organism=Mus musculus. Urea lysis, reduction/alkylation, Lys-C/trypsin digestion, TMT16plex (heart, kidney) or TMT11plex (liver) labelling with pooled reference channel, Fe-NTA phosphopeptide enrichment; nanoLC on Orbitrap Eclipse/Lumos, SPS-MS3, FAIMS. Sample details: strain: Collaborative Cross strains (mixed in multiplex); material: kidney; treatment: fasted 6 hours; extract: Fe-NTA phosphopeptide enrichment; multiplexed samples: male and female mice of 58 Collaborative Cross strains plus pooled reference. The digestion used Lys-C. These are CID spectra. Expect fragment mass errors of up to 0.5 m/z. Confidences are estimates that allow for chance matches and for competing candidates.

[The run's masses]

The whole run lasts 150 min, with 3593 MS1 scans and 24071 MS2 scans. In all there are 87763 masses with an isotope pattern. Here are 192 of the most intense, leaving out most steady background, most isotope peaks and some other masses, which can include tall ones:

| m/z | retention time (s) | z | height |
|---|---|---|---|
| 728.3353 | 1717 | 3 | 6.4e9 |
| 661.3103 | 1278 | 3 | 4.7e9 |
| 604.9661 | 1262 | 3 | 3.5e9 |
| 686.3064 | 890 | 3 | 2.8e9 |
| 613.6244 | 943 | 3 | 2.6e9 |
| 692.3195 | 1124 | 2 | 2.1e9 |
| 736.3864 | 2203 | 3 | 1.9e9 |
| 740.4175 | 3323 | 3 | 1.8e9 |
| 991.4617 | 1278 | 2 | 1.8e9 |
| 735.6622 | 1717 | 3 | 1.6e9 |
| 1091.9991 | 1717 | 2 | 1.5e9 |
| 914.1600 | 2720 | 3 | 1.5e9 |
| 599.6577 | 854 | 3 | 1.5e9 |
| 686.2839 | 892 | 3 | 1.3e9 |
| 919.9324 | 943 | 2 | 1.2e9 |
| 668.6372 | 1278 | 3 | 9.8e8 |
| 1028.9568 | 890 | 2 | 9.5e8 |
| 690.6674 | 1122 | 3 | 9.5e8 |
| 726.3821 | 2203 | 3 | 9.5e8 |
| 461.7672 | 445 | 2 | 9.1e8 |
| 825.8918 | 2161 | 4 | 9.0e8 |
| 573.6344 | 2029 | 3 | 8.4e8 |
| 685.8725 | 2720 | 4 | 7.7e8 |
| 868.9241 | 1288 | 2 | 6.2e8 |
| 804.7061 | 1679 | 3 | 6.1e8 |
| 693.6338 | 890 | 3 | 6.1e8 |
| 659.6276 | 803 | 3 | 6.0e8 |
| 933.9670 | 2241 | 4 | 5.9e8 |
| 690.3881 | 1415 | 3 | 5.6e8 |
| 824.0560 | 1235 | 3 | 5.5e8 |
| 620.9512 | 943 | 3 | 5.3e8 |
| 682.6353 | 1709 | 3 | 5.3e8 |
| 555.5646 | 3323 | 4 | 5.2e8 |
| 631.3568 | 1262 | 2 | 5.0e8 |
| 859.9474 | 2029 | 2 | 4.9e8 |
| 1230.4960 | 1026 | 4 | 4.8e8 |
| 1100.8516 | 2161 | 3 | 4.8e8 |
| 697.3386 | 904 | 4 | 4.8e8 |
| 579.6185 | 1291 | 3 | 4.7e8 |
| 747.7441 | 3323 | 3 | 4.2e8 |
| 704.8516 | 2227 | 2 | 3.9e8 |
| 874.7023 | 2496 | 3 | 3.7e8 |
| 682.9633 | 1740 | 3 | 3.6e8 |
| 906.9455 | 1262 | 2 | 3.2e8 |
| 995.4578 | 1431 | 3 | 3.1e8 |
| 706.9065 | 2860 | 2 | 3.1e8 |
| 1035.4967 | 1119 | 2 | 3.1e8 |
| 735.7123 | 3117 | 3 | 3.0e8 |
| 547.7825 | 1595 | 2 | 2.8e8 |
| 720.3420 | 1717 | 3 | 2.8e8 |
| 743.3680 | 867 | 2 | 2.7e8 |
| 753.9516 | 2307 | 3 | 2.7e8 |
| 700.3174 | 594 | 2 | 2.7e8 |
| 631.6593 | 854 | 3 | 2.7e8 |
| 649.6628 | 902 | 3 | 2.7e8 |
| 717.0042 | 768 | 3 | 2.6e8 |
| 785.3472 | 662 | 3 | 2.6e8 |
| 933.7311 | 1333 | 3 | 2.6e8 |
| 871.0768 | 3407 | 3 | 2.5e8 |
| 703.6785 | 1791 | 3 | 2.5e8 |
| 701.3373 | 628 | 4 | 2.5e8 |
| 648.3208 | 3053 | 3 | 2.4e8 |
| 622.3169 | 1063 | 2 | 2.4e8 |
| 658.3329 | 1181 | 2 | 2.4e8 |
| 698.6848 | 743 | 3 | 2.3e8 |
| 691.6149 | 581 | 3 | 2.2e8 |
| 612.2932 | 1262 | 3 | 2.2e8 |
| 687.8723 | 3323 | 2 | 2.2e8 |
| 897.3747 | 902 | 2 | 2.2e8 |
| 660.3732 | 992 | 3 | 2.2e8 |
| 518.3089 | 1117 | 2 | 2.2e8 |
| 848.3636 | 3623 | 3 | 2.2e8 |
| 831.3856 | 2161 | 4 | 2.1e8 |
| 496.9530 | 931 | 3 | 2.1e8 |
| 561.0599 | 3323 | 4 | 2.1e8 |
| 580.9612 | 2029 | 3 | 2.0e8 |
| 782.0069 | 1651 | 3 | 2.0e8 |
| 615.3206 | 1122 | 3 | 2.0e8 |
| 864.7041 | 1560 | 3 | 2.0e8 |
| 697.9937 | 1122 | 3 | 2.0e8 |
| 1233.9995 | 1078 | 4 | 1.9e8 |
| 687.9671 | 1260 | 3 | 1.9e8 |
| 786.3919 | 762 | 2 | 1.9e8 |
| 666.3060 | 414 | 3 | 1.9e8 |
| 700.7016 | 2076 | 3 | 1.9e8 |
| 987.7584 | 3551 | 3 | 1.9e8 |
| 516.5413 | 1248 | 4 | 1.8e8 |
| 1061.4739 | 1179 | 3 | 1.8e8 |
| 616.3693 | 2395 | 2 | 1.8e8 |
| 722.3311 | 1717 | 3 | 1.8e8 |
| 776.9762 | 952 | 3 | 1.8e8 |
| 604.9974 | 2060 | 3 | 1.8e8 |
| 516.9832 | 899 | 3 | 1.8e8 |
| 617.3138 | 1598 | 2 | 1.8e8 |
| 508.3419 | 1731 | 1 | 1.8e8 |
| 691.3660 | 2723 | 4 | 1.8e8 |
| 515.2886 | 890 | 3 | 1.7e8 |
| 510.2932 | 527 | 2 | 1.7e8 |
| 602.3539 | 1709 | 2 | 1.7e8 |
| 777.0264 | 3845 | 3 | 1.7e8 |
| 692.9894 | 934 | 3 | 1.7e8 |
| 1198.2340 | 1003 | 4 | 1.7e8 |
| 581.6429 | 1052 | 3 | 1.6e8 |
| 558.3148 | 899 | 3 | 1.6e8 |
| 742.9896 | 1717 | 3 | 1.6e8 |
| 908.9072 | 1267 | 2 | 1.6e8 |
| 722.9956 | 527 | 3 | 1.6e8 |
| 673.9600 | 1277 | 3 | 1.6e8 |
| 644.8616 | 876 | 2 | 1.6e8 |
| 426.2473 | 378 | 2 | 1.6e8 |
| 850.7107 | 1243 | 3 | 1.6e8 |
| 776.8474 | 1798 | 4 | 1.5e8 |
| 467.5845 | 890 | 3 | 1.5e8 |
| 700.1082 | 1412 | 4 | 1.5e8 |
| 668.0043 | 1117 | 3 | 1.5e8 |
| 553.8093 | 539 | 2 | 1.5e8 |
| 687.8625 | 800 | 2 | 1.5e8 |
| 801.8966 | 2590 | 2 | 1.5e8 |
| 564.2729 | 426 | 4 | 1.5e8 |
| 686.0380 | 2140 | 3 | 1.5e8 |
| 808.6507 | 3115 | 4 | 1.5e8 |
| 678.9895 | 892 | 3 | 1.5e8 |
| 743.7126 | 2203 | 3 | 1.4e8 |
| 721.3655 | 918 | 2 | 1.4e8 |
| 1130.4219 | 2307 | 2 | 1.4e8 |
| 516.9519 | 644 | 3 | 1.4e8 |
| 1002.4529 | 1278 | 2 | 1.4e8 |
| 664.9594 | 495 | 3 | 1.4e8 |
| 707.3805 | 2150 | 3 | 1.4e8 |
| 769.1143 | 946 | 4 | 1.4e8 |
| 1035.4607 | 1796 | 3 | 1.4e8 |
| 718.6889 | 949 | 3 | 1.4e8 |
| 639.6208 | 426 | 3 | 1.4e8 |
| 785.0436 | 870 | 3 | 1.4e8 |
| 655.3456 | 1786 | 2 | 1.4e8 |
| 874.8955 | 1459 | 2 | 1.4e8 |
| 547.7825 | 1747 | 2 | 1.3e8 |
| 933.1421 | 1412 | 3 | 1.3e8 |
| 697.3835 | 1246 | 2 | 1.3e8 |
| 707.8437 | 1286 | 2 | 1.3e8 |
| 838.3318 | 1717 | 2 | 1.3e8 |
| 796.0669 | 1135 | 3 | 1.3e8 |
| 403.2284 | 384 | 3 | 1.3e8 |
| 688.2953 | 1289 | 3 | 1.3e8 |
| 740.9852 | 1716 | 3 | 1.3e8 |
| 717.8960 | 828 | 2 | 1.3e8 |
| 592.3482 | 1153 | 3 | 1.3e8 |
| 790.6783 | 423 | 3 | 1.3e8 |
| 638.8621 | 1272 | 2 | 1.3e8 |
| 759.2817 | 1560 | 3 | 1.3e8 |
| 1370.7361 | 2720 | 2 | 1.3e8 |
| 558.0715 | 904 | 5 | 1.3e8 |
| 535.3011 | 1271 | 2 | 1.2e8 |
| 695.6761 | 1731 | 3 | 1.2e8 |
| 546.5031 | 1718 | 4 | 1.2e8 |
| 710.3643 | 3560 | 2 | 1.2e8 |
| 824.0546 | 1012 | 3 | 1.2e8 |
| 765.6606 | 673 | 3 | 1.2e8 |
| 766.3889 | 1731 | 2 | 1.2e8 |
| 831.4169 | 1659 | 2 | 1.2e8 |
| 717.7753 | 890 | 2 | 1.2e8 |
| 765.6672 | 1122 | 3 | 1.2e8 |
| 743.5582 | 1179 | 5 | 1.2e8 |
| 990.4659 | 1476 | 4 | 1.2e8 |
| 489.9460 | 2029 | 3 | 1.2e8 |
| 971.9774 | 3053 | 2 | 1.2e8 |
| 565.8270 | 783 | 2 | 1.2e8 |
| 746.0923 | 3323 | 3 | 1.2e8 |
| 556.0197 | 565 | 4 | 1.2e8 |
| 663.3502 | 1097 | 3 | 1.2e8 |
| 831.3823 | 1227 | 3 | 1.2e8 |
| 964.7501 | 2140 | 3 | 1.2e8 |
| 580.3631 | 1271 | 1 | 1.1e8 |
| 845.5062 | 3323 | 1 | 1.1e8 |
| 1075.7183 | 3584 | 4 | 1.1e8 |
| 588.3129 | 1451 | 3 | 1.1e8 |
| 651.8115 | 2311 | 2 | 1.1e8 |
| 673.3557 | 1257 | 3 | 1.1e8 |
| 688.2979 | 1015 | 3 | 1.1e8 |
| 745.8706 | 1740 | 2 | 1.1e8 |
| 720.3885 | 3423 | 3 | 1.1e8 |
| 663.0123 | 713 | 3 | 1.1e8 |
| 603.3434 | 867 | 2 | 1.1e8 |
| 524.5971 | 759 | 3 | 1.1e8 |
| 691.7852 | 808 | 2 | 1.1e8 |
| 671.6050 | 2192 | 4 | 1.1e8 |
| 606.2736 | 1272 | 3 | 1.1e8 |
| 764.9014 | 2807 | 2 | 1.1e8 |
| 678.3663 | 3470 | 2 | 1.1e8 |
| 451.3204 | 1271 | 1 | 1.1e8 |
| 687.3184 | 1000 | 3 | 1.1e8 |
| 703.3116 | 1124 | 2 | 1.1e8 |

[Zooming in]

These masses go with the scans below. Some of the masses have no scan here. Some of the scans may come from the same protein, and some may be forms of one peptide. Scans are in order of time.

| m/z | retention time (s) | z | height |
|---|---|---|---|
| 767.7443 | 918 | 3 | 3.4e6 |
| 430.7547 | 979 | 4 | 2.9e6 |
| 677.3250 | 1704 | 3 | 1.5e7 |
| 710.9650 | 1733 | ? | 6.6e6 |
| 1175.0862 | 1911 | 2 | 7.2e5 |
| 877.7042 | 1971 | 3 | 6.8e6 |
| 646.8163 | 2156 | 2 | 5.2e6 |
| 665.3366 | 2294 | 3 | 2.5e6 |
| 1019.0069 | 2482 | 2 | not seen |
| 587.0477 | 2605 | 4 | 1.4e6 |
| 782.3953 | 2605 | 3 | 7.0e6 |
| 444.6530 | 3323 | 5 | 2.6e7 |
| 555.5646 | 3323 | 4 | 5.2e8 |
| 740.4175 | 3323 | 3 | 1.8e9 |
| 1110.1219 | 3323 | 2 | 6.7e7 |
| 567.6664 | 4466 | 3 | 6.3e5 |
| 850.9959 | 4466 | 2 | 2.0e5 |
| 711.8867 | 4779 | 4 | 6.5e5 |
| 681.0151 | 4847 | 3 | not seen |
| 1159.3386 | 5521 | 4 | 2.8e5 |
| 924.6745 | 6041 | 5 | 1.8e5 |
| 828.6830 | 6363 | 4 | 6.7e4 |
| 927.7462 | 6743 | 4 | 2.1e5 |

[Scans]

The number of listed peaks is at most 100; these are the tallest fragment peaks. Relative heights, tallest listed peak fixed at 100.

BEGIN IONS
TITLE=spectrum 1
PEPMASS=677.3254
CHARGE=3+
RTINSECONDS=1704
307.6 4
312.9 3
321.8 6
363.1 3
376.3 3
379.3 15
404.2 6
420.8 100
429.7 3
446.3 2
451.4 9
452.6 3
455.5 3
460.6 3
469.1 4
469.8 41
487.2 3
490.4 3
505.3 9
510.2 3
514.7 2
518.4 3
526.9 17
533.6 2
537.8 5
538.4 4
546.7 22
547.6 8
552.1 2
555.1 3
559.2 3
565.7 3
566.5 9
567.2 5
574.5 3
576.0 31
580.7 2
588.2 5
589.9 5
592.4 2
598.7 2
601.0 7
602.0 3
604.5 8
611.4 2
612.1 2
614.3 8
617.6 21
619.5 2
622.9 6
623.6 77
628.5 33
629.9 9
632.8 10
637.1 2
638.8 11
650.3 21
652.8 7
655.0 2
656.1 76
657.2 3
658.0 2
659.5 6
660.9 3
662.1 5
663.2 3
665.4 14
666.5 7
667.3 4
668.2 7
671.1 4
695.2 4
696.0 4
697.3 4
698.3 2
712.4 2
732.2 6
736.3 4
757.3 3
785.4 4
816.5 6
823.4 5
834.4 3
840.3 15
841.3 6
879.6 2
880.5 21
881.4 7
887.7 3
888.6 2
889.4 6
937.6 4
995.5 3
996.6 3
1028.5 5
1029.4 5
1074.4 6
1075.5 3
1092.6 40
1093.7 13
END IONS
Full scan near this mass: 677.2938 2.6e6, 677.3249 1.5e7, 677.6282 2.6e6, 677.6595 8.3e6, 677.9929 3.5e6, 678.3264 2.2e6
Peptide: [TMTpro]-VTHDT[Phospho]PDGSILM[Oxidation]STR [99%]
What each peak is: y3 at 363.1 | b4^2+ at 379.3 | b1 at 404.2 | b5-98^2+ at 420.8 | b2 at 505.3 | y4 at 510.2 | b7-98^2+ at 526.9 | y10^2+ at 546.7 | b7^2+ at 576.0 | b8^2+ at 604.5 | y5 at 623.6 | y11-18^2+ at 628.5 | b9-18^2+ at 638.8 | b12-98^2+ at 785.4 | b5-98 at 840.3 | b5-98 M+1 at 841.3 | b14-98^2+ at 879.6 | y8 at 880.5 | y8 M+1 at 881.4 | b6-98 at 937.6 | y9 at 995.5 | y10 at 1092.6 | y10 M+1 at 1093.7

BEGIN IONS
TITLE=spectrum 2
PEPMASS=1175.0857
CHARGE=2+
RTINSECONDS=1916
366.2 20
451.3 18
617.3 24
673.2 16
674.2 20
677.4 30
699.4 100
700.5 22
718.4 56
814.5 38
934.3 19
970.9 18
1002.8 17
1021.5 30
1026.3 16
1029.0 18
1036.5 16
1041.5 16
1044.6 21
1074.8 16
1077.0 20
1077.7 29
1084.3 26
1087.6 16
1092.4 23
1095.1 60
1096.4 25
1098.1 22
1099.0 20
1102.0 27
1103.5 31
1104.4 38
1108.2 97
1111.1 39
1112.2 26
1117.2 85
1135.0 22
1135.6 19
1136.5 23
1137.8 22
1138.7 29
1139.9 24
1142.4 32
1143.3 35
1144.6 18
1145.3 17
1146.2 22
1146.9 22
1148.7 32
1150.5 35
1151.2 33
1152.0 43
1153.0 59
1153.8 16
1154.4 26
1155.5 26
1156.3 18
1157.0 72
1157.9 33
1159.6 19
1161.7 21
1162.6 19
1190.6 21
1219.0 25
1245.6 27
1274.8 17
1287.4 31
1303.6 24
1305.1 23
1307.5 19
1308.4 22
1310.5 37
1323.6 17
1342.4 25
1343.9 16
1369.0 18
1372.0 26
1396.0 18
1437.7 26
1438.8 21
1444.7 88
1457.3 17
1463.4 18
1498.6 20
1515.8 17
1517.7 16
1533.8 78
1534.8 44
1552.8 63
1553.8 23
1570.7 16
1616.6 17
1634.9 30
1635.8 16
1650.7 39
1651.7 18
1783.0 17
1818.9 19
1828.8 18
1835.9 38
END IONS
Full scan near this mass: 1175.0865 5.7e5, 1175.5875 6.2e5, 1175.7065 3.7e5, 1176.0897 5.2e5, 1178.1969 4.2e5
Peptide: [TMTpro]-RSSTPGYTAT[Phospho]EDTFK[TMTpro] [35%] or [TMTpro]-RSSTPGYT[Phospho]ATEDTFK[TMTpro] [25%] or [TMTpro]-RSST[Phospho]PGYTATEDTFK[TMTpro] [20%] or [TMTpro]-RSS[Phospho]TPGYTATEDTFK[TMTpro] [10%]
What each peak is for the first candidate: y1 at 451.3 | b3-18 at 617.3 | y3 at 699.4 | y3 M+1 at 700.5 | b4-18 at 718.4 | y4 at 814.5 | b7-17 at 1036.5 | b8-18 at 1136.5 | b11-98 at 1437.7 | b11-98 M+1 at 1438.8 | y11-98 at 1515.8 | b11-18 at 1517.7 | b12-98 at 1552.8 | b12-98 M+1 at 1553.8 | b12 at 1650.7 | b12 M+1 at 1651.7

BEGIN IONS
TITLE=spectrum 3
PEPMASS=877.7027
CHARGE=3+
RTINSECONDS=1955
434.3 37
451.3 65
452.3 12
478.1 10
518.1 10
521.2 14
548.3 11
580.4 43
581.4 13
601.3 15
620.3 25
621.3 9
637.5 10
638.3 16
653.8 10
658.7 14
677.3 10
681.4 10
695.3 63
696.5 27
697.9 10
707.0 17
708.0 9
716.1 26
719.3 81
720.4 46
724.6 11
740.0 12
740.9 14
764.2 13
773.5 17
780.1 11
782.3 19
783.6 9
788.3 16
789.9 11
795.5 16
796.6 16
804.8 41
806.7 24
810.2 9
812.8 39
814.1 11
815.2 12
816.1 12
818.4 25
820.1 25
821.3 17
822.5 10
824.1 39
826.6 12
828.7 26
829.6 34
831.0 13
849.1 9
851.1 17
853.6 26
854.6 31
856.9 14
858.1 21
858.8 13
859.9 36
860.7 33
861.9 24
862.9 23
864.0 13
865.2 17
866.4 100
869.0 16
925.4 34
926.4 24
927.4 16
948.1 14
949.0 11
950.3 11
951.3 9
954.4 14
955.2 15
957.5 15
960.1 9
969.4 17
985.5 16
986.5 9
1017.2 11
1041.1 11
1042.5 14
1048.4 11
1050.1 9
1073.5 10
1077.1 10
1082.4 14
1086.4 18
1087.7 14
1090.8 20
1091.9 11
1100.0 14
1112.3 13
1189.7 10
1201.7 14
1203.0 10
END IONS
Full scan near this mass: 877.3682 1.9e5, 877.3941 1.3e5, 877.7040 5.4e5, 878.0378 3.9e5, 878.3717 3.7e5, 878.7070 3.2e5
Peptide: [TMTpro]-EWVC[Trioxidation]DTDNDC[Carbamidomethyl]SDGSDEK[TMTpro] [85%] or other [15%]
What each peak is: b1 at 434.3 | y1 at 451.3 | y1 M+1 at 452.3 | y2 at 580.4 | y2 M+1 at 581.4 | b2 at 620.3 | b2 M+1 at 621.3 | y9^2+ or b8^2+ at 658.7 | y3 at 695.3 | y3 M+1 at 696.5 | y10^2+ or b9^2+ at 716.1 | b3 at 719.3 | b3 M+1 at 720.4 | y11^2+ at 773.5 | y12^2+ at 824.1 | b13^2+ at 925.4 | y6 at 954.4 | b5 at 985.5 | b5 M+1 at 986.5 | b6 at 1086.4 | y8 or b7 at 1201.7

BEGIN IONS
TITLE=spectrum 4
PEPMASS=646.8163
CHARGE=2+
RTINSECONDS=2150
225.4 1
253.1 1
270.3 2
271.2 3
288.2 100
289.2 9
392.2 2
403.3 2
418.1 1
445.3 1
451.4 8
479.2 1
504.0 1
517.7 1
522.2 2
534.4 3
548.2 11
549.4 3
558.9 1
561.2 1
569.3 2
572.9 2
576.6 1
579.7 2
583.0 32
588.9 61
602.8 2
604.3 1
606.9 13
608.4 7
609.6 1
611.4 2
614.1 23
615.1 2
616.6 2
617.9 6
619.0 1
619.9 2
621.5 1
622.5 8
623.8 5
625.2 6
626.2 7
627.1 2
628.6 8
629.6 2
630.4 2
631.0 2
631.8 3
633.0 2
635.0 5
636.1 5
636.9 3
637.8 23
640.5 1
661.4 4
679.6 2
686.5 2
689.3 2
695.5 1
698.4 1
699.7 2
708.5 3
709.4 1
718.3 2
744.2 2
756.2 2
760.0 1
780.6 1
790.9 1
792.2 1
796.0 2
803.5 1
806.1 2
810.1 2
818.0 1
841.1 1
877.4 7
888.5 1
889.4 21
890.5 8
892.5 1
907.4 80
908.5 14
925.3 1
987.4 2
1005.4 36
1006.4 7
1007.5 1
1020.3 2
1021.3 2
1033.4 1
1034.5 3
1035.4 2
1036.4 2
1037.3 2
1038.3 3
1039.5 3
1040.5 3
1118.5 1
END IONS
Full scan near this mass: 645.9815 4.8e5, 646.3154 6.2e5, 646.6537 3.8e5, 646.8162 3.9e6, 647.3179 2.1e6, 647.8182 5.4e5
Peptide: [TMTpro]-SSS[Phospho]LMDIR [85%] or [TMTpro]-SS[Phospho]SLMDIR [10%]
What each peak is for the first candidate: y2-17 at 271.2 | y2 at 288.2 | b1 at 392.2 | y3 at 403.3 | y4 at 534.4 | b3-98 at 548.2 | precursor-18^2+ at 637.8 | b4-98 at 661.4 | b6-98 at 907.4 | b6-98 M+1 at 908.5 | b6 at 1005.4 | b6 M+1 at 1006.4

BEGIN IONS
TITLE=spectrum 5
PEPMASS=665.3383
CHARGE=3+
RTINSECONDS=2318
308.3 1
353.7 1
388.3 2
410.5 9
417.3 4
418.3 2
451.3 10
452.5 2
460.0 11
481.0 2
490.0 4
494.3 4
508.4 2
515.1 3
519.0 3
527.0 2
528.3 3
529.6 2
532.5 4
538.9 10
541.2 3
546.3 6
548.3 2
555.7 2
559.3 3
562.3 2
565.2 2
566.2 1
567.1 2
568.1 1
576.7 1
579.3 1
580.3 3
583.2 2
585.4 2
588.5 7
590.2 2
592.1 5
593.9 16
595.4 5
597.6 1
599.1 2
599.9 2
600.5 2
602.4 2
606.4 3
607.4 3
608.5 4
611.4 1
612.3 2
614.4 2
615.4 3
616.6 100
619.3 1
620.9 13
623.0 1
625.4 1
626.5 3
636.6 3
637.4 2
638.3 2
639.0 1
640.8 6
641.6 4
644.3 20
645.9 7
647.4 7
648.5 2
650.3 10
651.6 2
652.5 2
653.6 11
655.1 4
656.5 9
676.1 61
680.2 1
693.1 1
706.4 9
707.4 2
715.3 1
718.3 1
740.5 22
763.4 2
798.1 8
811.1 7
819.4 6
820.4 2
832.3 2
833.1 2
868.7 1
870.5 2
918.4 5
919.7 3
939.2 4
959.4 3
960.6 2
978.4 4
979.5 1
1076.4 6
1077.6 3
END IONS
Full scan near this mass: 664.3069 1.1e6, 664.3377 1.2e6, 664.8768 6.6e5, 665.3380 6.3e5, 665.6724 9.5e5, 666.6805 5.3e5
Peptide: [TMTpro]-DTANLVK[TMTpro]EDS[Phospho]DV [99%]
What each peak is: b6^2+ at 460.0 | y4 at 515.1 | y6^2+ at 538.9 | y5-98 at 546.3 | y5 at 644.3 | b7^2+ at 676.1 | b4 at 706.4 | b4 M+1 at 707.4 | b8^2+ at 740.5 | b5 at 819.4 | b5 M+1 at 820.4 | b6 at 918.4 | y6-98 at 978.4 | y6-98 M+1 at 979.5 | y6 at 1076.4

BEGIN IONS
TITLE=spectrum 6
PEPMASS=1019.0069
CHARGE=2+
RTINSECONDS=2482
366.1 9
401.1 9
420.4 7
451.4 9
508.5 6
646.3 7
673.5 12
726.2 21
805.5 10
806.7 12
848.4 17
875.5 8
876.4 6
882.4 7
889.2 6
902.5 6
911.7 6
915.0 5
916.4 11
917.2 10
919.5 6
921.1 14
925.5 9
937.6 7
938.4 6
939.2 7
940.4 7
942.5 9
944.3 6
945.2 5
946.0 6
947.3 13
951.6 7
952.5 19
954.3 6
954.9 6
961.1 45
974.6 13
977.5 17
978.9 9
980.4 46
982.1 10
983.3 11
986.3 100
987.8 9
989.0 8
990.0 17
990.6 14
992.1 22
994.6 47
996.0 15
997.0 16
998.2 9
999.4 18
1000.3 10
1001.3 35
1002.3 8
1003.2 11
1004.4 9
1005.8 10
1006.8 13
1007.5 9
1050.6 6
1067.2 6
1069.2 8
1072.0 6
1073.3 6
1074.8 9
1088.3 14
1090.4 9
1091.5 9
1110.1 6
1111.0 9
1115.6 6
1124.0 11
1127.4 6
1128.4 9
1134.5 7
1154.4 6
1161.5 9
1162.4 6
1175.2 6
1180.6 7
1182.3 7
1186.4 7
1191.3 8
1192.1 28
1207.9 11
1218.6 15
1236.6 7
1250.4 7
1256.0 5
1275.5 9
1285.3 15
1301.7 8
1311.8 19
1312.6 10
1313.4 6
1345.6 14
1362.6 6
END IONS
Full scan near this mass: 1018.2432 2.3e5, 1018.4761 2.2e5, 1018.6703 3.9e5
Peptide: [TMTpro]-DELADEIANSS[Phospho]GK[TMTpro] [75%] or [TMTpro]-DELADEIANS[Phospho]SGK[TMTpro] [5%] or other [20%]
What each peak is for the first candidate: b1 at 420.4 | y1 at 451.4 | y2 at 508.5 | b5 at 848.4 | y6 at 947.3 | b6 at 977.5 | b7 at 1090.4 | y8-98 at 1091.5 | b8 at 1161.5 | b8 M+1 at 1162.4 | b9 at 1275.5 | b10-17 at 1345.6 | b10 at 1362.6

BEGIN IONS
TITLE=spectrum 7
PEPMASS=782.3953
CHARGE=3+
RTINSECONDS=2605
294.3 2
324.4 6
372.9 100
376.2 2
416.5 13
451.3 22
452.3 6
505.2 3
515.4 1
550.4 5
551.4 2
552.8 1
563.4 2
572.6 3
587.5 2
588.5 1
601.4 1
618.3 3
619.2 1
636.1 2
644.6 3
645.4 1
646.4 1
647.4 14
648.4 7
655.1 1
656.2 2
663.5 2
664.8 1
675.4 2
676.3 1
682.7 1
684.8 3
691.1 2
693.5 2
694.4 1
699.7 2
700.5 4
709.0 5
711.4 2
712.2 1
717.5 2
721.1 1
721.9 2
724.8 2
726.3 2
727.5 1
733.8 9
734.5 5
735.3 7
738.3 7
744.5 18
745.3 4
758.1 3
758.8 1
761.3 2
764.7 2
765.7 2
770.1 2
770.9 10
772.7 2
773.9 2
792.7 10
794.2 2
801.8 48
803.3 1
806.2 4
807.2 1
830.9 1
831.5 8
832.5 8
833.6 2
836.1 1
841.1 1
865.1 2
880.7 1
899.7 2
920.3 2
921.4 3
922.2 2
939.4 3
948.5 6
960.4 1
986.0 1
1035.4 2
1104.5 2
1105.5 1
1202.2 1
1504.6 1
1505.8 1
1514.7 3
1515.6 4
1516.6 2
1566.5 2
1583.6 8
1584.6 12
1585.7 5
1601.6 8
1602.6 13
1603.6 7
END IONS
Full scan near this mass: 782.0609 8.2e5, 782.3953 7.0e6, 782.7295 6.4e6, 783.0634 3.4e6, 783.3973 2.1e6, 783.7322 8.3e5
Peptide: [TMTpro]-AELGMNDS[Phospho]PSQSPPVK[TMTpro] [95%] or [TMTpro]-AELGMNDSPS[Phospho]QSPPVK[TMTpro] [5%]
What each peak is for the first candidate: y3^2+ at 324.4 | y4^2+ at 372.9 | y5^2+ at 416.5 | y1 at 451.3 | y1 M+1 at 452.3 | b2 at 505.2 | y2 at 550.4 | y2 M+1 at 551.4 | y8^2+ at 572.6 | b3 at 618.3 | b3 M+1 at 619.2 | y3 or a4 at 647.4 | b10-18^2+ at 684.8 | b11-98^2+ at 709.0 | y4 at 744.5 | y4 M+1 at 745.3 | b12-18^2+ or b12-17^2+ at 792.7 | b12^2+ at 801.8 | y5 at 831.5 | b8-98 at 1104.5 | b8-98 M+1 at 1105.5 | b11 at 1514.7 | b12-18 at 1583.6 | b12-17 at 1584.6 | b12-17 M+1 at 1585.7 | b12 at 1601.6

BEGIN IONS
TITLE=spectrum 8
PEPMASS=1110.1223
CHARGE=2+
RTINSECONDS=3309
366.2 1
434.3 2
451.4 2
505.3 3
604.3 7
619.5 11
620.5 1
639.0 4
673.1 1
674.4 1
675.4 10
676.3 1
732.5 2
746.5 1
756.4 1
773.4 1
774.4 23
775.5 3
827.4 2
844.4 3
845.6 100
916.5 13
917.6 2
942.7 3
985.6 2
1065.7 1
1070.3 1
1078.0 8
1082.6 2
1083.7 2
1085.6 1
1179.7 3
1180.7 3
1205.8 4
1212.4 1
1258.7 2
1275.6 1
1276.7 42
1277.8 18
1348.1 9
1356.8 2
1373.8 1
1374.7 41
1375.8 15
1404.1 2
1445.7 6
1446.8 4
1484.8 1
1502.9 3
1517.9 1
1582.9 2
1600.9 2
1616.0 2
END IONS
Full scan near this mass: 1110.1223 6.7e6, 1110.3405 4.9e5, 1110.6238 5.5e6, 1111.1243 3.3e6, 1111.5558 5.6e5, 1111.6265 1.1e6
Peptide: [TMTpro]-EAVAVAPPPS[Phospho]PSLPAK[TMTpro] [99%]
What each peak is: b3 at 604.3 | y3 at 619.5 | y3 M+1 at 620.5 | y10-98^2+ at 639.0 | b4 at 675.4 | b4 M+1 at 676.3 | y4 at 732.5 | b5 at 774.4 | b5 M+1 at 775.5 | y15-98^2+ at 844.4 | b6 at 845.6 | y6 at 916.5 | y6 M+1 at 917.6 | b7 at 942.7 | y7-98 at 985.6 | y8-98 at 1082.6 | y9-98 at 1179.7 | y8 at 1180.7 | b10-98 at 1205.8 | y10-98 at 1276.7 | y10 at 1374.7 | y10 M+1 at 1375.8 | y11 at 1445.7 | b13-98 at 1502.9 | y13-98 at 1517.9 | b13-18 at 1582.9 | b13 at 1600.9

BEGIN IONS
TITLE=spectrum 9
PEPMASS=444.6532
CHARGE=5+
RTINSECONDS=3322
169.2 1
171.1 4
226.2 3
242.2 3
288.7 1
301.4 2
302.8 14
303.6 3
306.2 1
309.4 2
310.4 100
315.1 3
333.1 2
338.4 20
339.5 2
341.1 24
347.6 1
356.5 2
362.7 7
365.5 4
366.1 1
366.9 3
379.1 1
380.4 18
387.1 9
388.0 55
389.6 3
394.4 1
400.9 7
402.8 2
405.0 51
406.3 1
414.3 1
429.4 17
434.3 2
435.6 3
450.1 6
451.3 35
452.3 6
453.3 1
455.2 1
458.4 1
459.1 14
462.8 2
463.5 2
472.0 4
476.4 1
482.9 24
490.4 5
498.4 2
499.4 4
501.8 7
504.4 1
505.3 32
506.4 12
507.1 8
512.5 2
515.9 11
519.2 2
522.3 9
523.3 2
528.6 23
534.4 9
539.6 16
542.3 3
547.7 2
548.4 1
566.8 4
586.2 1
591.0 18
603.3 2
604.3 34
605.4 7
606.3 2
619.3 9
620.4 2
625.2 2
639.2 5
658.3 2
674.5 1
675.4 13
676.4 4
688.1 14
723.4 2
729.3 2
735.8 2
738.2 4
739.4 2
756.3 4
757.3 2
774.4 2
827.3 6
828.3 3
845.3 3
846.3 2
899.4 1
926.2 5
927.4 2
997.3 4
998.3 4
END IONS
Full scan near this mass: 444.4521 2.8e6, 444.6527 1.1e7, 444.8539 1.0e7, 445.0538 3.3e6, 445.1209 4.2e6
Same neutral mass as scan 8, in a different charge state and at about the same time. The peaks in common include scan 8's b3, b4 and y3.
Peptide: [TMTpro]-EAVAVAPPPS[Phospho]PSLPAK[TMTpro] [75%] or [TMTpro]-EAVAVAPPPSPS[Phospho]LPAK[TMTpro] [20%]
What each peak is for the first candidate: y1^2+ at 226.2 | b3^2+ at 302.8 | y3^2+ at 310.4 | b4^2+ at 338.4 | b5^2+ at 388.0 | y1 at 451.3 | y1 M+1 at 452.3 | b2 at 505.3 | b2 M+1 at 506.4 | y2 at 522.3 | y2 M+1 at 523.3 | y8^2+ at 591.0 | b3 at 604.3 | b3 M+1 at 605.4 | y3 at 619.3 | y3 M+1 at 620.4 | b4 at 675.4 | b4 M+1 at 676.4 | y10^2+ at 688.1

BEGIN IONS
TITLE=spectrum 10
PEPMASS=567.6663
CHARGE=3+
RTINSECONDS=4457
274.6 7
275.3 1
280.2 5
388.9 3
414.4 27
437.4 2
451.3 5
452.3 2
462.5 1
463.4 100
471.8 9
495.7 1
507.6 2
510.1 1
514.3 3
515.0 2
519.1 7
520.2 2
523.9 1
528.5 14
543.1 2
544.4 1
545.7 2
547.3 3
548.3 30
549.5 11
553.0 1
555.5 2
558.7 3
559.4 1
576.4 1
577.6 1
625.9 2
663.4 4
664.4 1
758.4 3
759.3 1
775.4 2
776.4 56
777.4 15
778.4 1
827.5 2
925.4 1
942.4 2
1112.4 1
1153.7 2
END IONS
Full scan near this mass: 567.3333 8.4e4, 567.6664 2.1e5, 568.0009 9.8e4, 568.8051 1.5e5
Peptide: [TMTpro]-TGSLLPS[Phospho]LPK[TMTpro] [99%]
What each peak is: y2^2+ at 274.6 | b5^2+ at 388.9 | y5-98^2+ at 414.4 | y1 at 451.3 | y1 M+1 at 452.3 | y5^2+ at 463.4 | b7-98^2+ at 471.8 | b8-98^2+ at 528.5 | y2 at 548.3 | y2 M+1 at 549.5 | b9^2+ at 625.9 | b4 at 663.4 | b4 M+1 at 664.4 | b5-18 at 758.4 | b5-18 M+1 at 759.3 | b5 at 776.4 | b5 M+1 at 777.4 | y5-98 at 827.5

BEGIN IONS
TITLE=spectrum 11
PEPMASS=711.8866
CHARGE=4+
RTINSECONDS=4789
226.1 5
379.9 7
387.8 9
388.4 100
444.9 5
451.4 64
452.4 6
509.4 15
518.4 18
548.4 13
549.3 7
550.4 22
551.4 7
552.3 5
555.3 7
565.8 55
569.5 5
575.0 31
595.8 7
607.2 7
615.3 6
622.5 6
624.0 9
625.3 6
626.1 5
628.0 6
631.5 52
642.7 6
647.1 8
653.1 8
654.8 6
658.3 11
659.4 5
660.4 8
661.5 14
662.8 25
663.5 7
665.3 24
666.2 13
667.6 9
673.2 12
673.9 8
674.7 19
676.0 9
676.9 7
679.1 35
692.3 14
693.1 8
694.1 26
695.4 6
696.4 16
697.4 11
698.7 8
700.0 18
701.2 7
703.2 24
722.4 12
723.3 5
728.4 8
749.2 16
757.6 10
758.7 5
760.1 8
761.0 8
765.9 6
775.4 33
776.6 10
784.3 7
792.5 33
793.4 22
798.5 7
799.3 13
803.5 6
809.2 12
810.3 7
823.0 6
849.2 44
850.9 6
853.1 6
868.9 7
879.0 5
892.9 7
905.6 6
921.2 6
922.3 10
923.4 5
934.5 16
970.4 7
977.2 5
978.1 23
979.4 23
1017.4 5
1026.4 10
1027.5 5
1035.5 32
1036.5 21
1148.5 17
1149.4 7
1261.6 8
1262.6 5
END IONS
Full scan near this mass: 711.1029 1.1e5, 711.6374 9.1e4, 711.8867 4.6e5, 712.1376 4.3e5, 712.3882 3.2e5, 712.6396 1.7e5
Peptide: [TMTpro]-IQDTGDTILSSPSS[Phospho]VALPQVK[TMTpro] [45%] or [TMTpro]-IQDTGDTILSS[Phospho]PSSVALPQVK[TMTpro] [35%] or [TMTpro]-IQDTGDTILSSPS[Phospho]SVALPQVK[TMTpro] [20%]
What each peak is for the first candidate: y4^2+ at 388.4 | y1 at 451.4 | y1 M+1 at 452.4 | a2 or b7^2+ at 518.4 | y2 at 550.4 | y2 M+1 at 551.4 | b8^2+ at 575.0 | b9^2+ at 631.5 | b3 or y3-17 at 661.5 | b10^2+ at 674.7 | y11-98^2+ at 700.0 | y11^2+ at 749.2 | y4 at 775.4 | y4 M+1 at 776.6 | y12^2+ at 792.5 | y13^2+ at 849.2 | y14^2+ at 905.6 | b6 at 934.5 | b7 or b17^2+ at 1035.5 | b8 or b20-98^2+ at 1148.5 | b9 at 1261.6 | b9 M+1 at 1262.6

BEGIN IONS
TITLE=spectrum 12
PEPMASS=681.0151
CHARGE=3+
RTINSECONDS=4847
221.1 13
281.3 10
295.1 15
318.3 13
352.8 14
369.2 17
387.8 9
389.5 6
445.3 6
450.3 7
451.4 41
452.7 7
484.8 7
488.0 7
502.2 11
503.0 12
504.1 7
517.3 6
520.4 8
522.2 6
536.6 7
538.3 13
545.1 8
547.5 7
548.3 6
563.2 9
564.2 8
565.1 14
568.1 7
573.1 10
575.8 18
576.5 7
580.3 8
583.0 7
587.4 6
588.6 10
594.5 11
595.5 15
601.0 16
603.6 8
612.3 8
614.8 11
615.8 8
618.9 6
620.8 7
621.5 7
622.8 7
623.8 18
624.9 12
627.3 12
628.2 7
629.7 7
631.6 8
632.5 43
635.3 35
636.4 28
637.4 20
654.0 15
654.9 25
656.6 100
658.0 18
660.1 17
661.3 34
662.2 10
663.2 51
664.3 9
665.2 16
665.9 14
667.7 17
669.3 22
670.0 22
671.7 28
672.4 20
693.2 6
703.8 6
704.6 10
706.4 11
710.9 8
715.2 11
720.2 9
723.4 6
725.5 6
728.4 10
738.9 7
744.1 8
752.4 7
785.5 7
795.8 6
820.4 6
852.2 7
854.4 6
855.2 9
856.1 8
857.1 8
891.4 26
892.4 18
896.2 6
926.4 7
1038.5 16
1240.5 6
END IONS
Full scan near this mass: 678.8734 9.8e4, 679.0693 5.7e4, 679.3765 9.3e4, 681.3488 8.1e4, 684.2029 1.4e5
Peptide: [TMTpro]-IFYYFSNS[Phospho]PSK[TMTpro] [80%] or [TMTpro]-IFYYFS[Phospho]NSPSK[TMTpro] [5%]
What each peak is for the first candidate: y3^2+ at 318.3 | y4-98^2+ at 352.8 | y1 at 451.4 | y6^2+ at 502.2 | y2 at 538.3 | b6^2+ at 563.2 | y7^2+ at 575.8 | y3 at 635.3 | b8-98^2+ at 654.9 | b3 at 728.4 | y9^2+ at 738.9 | b9^2+ at 752.4 | b10^2+ at 795.8 | b4 at 891.4 | b4 M+1 at 892.4 | b5 at 1038.5

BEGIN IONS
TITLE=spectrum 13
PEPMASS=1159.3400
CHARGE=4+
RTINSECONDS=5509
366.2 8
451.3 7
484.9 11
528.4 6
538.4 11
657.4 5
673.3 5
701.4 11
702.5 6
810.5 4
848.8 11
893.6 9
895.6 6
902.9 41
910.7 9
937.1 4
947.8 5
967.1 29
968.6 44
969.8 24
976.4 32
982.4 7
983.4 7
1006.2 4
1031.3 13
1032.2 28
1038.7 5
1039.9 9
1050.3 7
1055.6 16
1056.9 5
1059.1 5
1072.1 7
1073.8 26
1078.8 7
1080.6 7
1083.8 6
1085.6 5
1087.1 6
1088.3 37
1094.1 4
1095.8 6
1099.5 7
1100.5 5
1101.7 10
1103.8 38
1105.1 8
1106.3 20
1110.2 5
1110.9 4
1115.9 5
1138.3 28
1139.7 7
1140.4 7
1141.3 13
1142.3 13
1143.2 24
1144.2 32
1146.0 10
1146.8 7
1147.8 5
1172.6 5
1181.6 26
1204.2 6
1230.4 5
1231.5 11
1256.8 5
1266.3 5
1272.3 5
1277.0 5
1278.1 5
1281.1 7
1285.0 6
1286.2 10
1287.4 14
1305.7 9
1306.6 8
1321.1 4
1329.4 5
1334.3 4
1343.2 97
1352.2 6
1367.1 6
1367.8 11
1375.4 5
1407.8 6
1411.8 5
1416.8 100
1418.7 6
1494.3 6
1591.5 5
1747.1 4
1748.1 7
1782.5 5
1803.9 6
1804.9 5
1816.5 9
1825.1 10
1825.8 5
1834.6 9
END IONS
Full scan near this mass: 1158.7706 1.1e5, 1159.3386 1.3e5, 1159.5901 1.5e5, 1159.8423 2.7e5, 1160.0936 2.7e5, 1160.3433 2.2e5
Peptide: [TMTpro]-K[TMTpro]LDDQS[Phospho]EDEALELEGPLIM[Oxidation]PGSGSIYSSPGLYSK[TMTpro] [98%]
What each peak is: y1 at 451.3 | y6^2+ at 484.9 | y7^2+ at 528.4 | y2 at 538.4 | y3 at 701.4 | y3 M+1 at 702.5 | b8^2+ at 810.5 | y15^2+ at 902.9 | b10^2+ at 910.7 | b11^2+ at 967.1 | y6 at 968.6 | y6 M+1 at 969.8 | y16^2+ at 976.4 | y7 at 1055.6 | b4 at 1080.6 | b13^2+ at 1088.3 | b14-98^2+ at 1103.8 | b17^2+ at 1286.2 | y22^2+ at 1287.4 | y9 at 1305.7 | y9 M+1 at 1306.6 | b19-98^2+ at 1367.1 | y10 at 1418.7 | y15 at 1803.9 | y15 M+1 at 1804.9 | b28-18^2+ at 1825.1

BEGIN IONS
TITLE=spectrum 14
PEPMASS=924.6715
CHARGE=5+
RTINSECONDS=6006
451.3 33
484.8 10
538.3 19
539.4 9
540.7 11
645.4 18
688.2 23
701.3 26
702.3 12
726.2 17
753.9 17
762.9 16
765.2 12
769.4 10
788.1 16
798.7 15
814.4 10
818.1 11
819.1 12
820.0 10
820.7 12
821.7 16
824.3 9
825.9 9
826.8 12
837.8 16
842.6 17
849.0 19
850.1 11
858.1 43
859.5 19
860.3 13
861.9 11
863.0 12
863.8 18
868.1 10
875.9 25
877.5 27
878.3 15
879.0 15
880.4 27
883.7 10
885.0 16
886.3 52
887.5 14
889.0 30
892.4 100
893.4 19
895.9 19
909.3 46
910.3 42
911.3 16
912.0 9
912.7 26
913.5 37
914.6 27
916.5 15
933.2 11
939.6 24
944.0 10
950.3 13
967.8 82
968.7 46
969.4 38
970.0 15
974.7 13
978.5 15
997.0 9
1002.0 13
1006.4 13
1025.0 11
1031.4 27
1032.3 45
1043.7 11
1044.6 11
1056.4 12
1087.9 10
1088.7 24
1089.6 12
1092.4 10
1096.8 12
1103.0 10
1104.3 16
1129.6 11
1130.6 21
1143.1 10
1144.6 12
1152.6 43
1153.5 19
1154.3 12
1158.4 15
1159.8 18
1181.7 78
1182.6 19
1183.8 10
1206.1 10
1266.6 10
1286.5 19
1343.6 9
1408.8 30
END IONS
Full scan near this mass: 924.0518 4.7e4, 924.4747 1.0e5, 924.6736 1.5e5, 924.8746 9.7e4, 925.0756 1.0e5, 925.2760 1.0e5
Relative to scan 13, the neutral mass is about 15.01 Da lighter. Shared peaks include scan 13's b13^2+, y1 and y2.
Peptide: [TMTpro]-K[TMTpro]LDDQ[Deamidated]S[Phospho]EDEALELEGPLIMPGSGSIYSSPGLYSK[TMTpro] [55%] or [TMTpro]-K[TMTpro]LDDQS[Phospho]EDEALELEGPLIMPGSGSIYSSPGLYSK[TMTpro] with an M+1 precursor [35%]
What each peak is for the first candidate: y1 at 451.3 | y2 at 538.3 | y2 M+1 at 539.4 | y4 at 814.4 | b11^2+ or y16^2+ at 967.8 | b12^2+ at 1032.3 | b13^2+ at 1088.7 | b14-98^2+ at 1104.3 | y19^2+ at 1129.6 | y20^2+ at 1158.4

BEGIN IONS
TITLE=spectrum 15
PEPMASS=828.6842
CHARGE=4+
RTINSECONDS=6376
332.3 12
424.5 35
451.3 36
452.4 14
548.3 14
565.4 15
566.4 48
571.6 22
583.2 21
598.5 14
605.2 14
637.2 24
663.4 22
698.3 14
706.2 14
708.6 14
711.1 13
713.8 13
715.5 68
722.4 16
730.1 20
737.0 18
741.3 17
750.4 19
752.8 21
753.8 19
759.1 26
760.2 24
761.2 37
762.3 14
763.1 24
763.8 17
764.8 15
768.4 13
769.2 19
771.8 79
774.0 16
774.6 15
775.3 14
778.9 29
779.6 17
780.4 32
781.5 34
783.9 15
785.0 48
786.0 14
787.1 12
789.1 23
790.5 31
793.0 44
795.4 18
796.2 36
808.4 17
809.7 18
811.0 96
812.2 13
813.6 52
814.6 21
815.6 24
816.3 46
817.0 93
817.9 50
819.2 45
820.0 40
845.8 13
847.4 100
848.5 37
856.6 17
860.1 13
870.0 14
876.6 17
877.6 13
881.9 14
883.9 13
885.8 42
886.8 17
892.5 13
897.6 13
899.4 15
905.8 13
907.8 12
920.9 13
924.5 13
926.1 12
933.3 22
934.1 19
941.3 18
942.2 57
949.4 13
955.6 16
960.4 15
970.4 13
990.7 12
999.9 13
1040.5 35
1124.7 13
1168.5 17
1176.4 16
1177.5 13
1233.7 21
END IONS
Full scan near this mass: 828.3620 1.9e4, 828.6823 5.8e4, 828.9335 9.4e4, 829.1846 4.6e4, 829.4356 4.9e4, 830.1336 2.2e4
Peptide: [TMTpro]-ET[Phospho]PTQVGNGGDTEVLPC[Carbamidomethyl]VLLPLADK[TMTpro] [90%] or [TMTpro]-ETPT[Phospho]QVGNGGDTEVLPC[Carbamidomethyl]VLLPLADK[TMTpro] [10%]
What each peak is for the first candidate: y5^2+ at 424.5 | y1 at 451.3 | y1 M+1 at 452.4 | y2-18 at 548.3 | y2 at 566.4 | y10^2+ or b4-98 at 715.5 | b12-98^2+ at 722.4 | y4 at 750.4 | b12^2+ at 771.8 | b4-18 at 795.4 | y5 at 847.4 | y5 M+1 at 848.5 | b14^2+ or y13^2+ at 885.8 | b15^2+ at 942.2 | b16^2+ at 990.7 | b6 at 1040.5

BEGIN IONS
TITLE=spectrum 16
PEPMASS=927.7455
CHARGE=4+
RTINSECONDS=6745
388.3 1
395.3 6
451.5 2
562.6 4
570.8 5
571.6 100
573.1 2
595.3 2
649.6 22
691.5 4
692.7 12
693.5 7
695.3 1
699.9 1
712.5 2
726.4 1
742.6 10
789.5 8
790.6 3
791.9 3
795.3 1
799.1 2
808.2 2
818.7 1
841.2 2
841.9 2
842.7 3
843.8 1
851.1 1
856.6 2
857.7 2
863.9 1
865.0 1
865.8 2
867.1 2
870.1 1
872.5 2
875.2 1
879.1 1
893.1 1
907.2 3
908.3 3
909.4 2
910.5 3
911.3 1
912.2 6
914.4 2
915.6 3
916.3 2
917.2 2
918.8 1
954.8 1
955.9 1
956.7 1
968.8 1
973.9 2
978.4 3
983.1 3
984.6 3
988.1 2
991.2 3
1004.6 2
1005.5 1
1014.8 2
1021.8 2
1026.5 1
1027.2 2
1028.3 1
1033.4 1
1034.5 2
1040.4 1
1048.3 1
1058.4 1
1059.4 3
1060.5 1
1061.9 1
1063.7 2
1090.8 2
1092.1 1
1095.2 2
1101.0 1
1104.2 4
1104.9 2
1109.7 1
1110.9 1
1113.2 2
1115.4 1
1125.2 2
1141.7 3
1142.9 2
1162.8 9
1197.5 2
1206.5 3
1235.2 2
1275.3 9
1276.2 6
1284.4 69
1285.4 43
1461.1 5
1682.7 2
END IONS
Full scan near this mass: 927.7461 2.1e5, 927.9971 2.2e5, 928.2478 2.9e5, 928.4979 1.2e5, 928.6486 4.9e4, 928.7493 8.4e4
Peptide: [TMTpro]-T[Phospho]PESFLGPNAALVDLDSLVSRPGPTPPGSK[TMTpro] [80%] or [TMTpro]-TPES[Phospho]FLGPNAALVDLDSLVSRPGPTPPGSK[TMTpro] [15%]
What each peak is for the first candidate: y5^2+ at 395.3 | y1 at 451.5 | y9^2+ at 571.6 | y3 at 595.3 | y10^2+ at 649.6 | y4 or y11^2+ at 692.7 | y12^2+ at 742.6 | y5 at 789.5 | y5 M+1 at 790.6 | y14^2+ at 842.7 | y6-18 at 872.5 | b6 at 1059.4 | b6 M+1 at 1060.5 | y18^2+ at 1063.7 | b18-18^2+ at 1104.2 | y9 at 1141.7 | b19^2+ at 1162.8 | b21-18^2+ at 1275.3 | b21^2+ at 1284.4

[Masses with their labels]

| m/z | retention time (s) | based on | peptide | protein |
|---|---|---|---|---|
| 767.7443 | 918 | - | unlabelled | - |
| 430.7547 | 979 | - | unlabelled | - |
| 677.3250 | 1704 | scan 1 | [TMTpro]-VTHDT[Phospho]PDGSILM[Oxidation]STR | Slc22a12 |
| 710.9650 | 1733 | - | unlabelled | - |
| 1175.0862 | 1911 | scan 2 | [TMTpro]-RSSTPGYTAT[Phospho]EDTFK[TMTpro] (site uncertain) | Lrp2 |
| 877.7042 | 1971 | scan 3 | [TMTpro]-EWVC[Trioxidation]DTDNDC[Carbamidomethyl]SDGSDEK[TMTpro] | Lrp2 |
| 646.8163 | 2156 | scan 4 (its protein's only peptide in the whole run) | [TMTpro]-SSS[Phospho]LMDIR (site uncertain) | Als2 (rests on one peptide) |
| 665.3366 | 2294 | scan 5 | [TMTpro]-DTANLVK[TMTpro]EDS[Phospho]DV | Lrp2 |
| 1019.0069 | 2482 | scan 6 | [TMTpro]-DELADEIANSS[Phospho]GK[TMTpro] (site uncertain) | Myh9 |
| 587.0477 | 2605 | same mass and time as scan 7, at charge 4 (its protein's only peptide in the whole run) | [TMTpro]-AELGMNDS[Phospho]PSQSPPVK[TMTpro] (site uncertain) | Acss2 (rests on one peptide) |
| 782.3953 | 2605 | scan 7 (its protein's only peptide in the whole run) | [TMTpro]-AELGMNDS[Phospho]PSQSPPVK[TMTpro] (site uncertain) | Acss2 (rests on one peptide) |
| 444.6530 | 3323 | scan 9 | [TMTpro]-EAVAVAPPPS[Phospho]PSLPAK[TMTpro] (site uncertain) | Lrp2 |
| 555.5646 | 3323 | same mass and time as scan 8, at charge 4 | [TMTpro]-EAVAVAPPPS[Phospho]PSLPAK[TMTpro] | Lrp2 |
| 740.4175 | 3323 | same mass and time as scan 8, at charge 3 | [TMTpro]-EAVAVAPPPS[Phospho]PSLPAK[TMTpro] | Lrp2 |
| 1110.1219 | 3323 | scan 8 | [TMTpro]-EAVAVAPPPS[Phospho]PSLPAK[TMTpro] | Lrp2 |
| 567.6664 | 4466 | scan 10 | [TMTpro]-TGSLLPS[Phospho]LPK[TMTpro] | Lrp2 |
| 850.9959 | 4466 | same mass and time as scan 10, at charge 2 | [TMTpro]-TGSLLPS[Phospho]LPK[TMTpro] | Lrp2 |
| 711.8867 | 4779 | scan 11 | [TMTpro]-IQDTGDTILSSPSS[Phospho]VALPQVK[TMTpro] (site uncertain) | Nr3c1 |
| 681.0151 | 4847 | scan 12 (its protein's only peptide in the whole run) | [TMTpro]-IFYYFSNS[Phospho]PSK[TMTpro] (site uncertain) | Rbl2 (rests on one peptide) |
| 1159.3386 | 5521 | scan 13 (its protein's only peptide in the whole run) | [TMTpro]-K[TMTpro]LDDQS[Phospho]EDEALELEGPLIM[Oxidation]PGSGSIYSSPGLYSK[TMTpro] | Fermt2 (rests on one peptide) |
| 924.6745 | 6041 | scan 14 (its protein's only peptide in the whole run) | [TMTpro]-K[TMTpro]LDDQ[Deamidated]S[Phospho]EDEALELEGPLIMPGSGSIYSSPGLYSK[TMTpro] (uncertain) | Fermt2 (rests on one peptide) |
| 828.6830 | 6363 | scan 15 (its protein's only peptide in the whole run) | [TMTpro]-ET[Phospho]PTQVGNGGDTEVLPC[Carbamidomethyl]VLLPLADK[TMTpro] (site uncertain) | Jcad (rests on one peptide) |
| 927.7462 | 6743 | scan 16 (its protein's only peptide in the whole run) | [TMTpro]-T[Phospho]PESFLGPNAALVDLDSLVSRPGPTPPGSK[TMTpro] (site uncertain) | Epn1 (rests on one peptide) |

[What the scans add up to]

- Scans 2, 3, 5, 8, 9 and 10: 5 peptides of Low-density lipoprotein receptor-related protein 2 (Lrp2, A2ARV4). These scans cover residues 1126-1142, 4452-4461, 4615-4630 and 4634-4660 of its 4660 residues.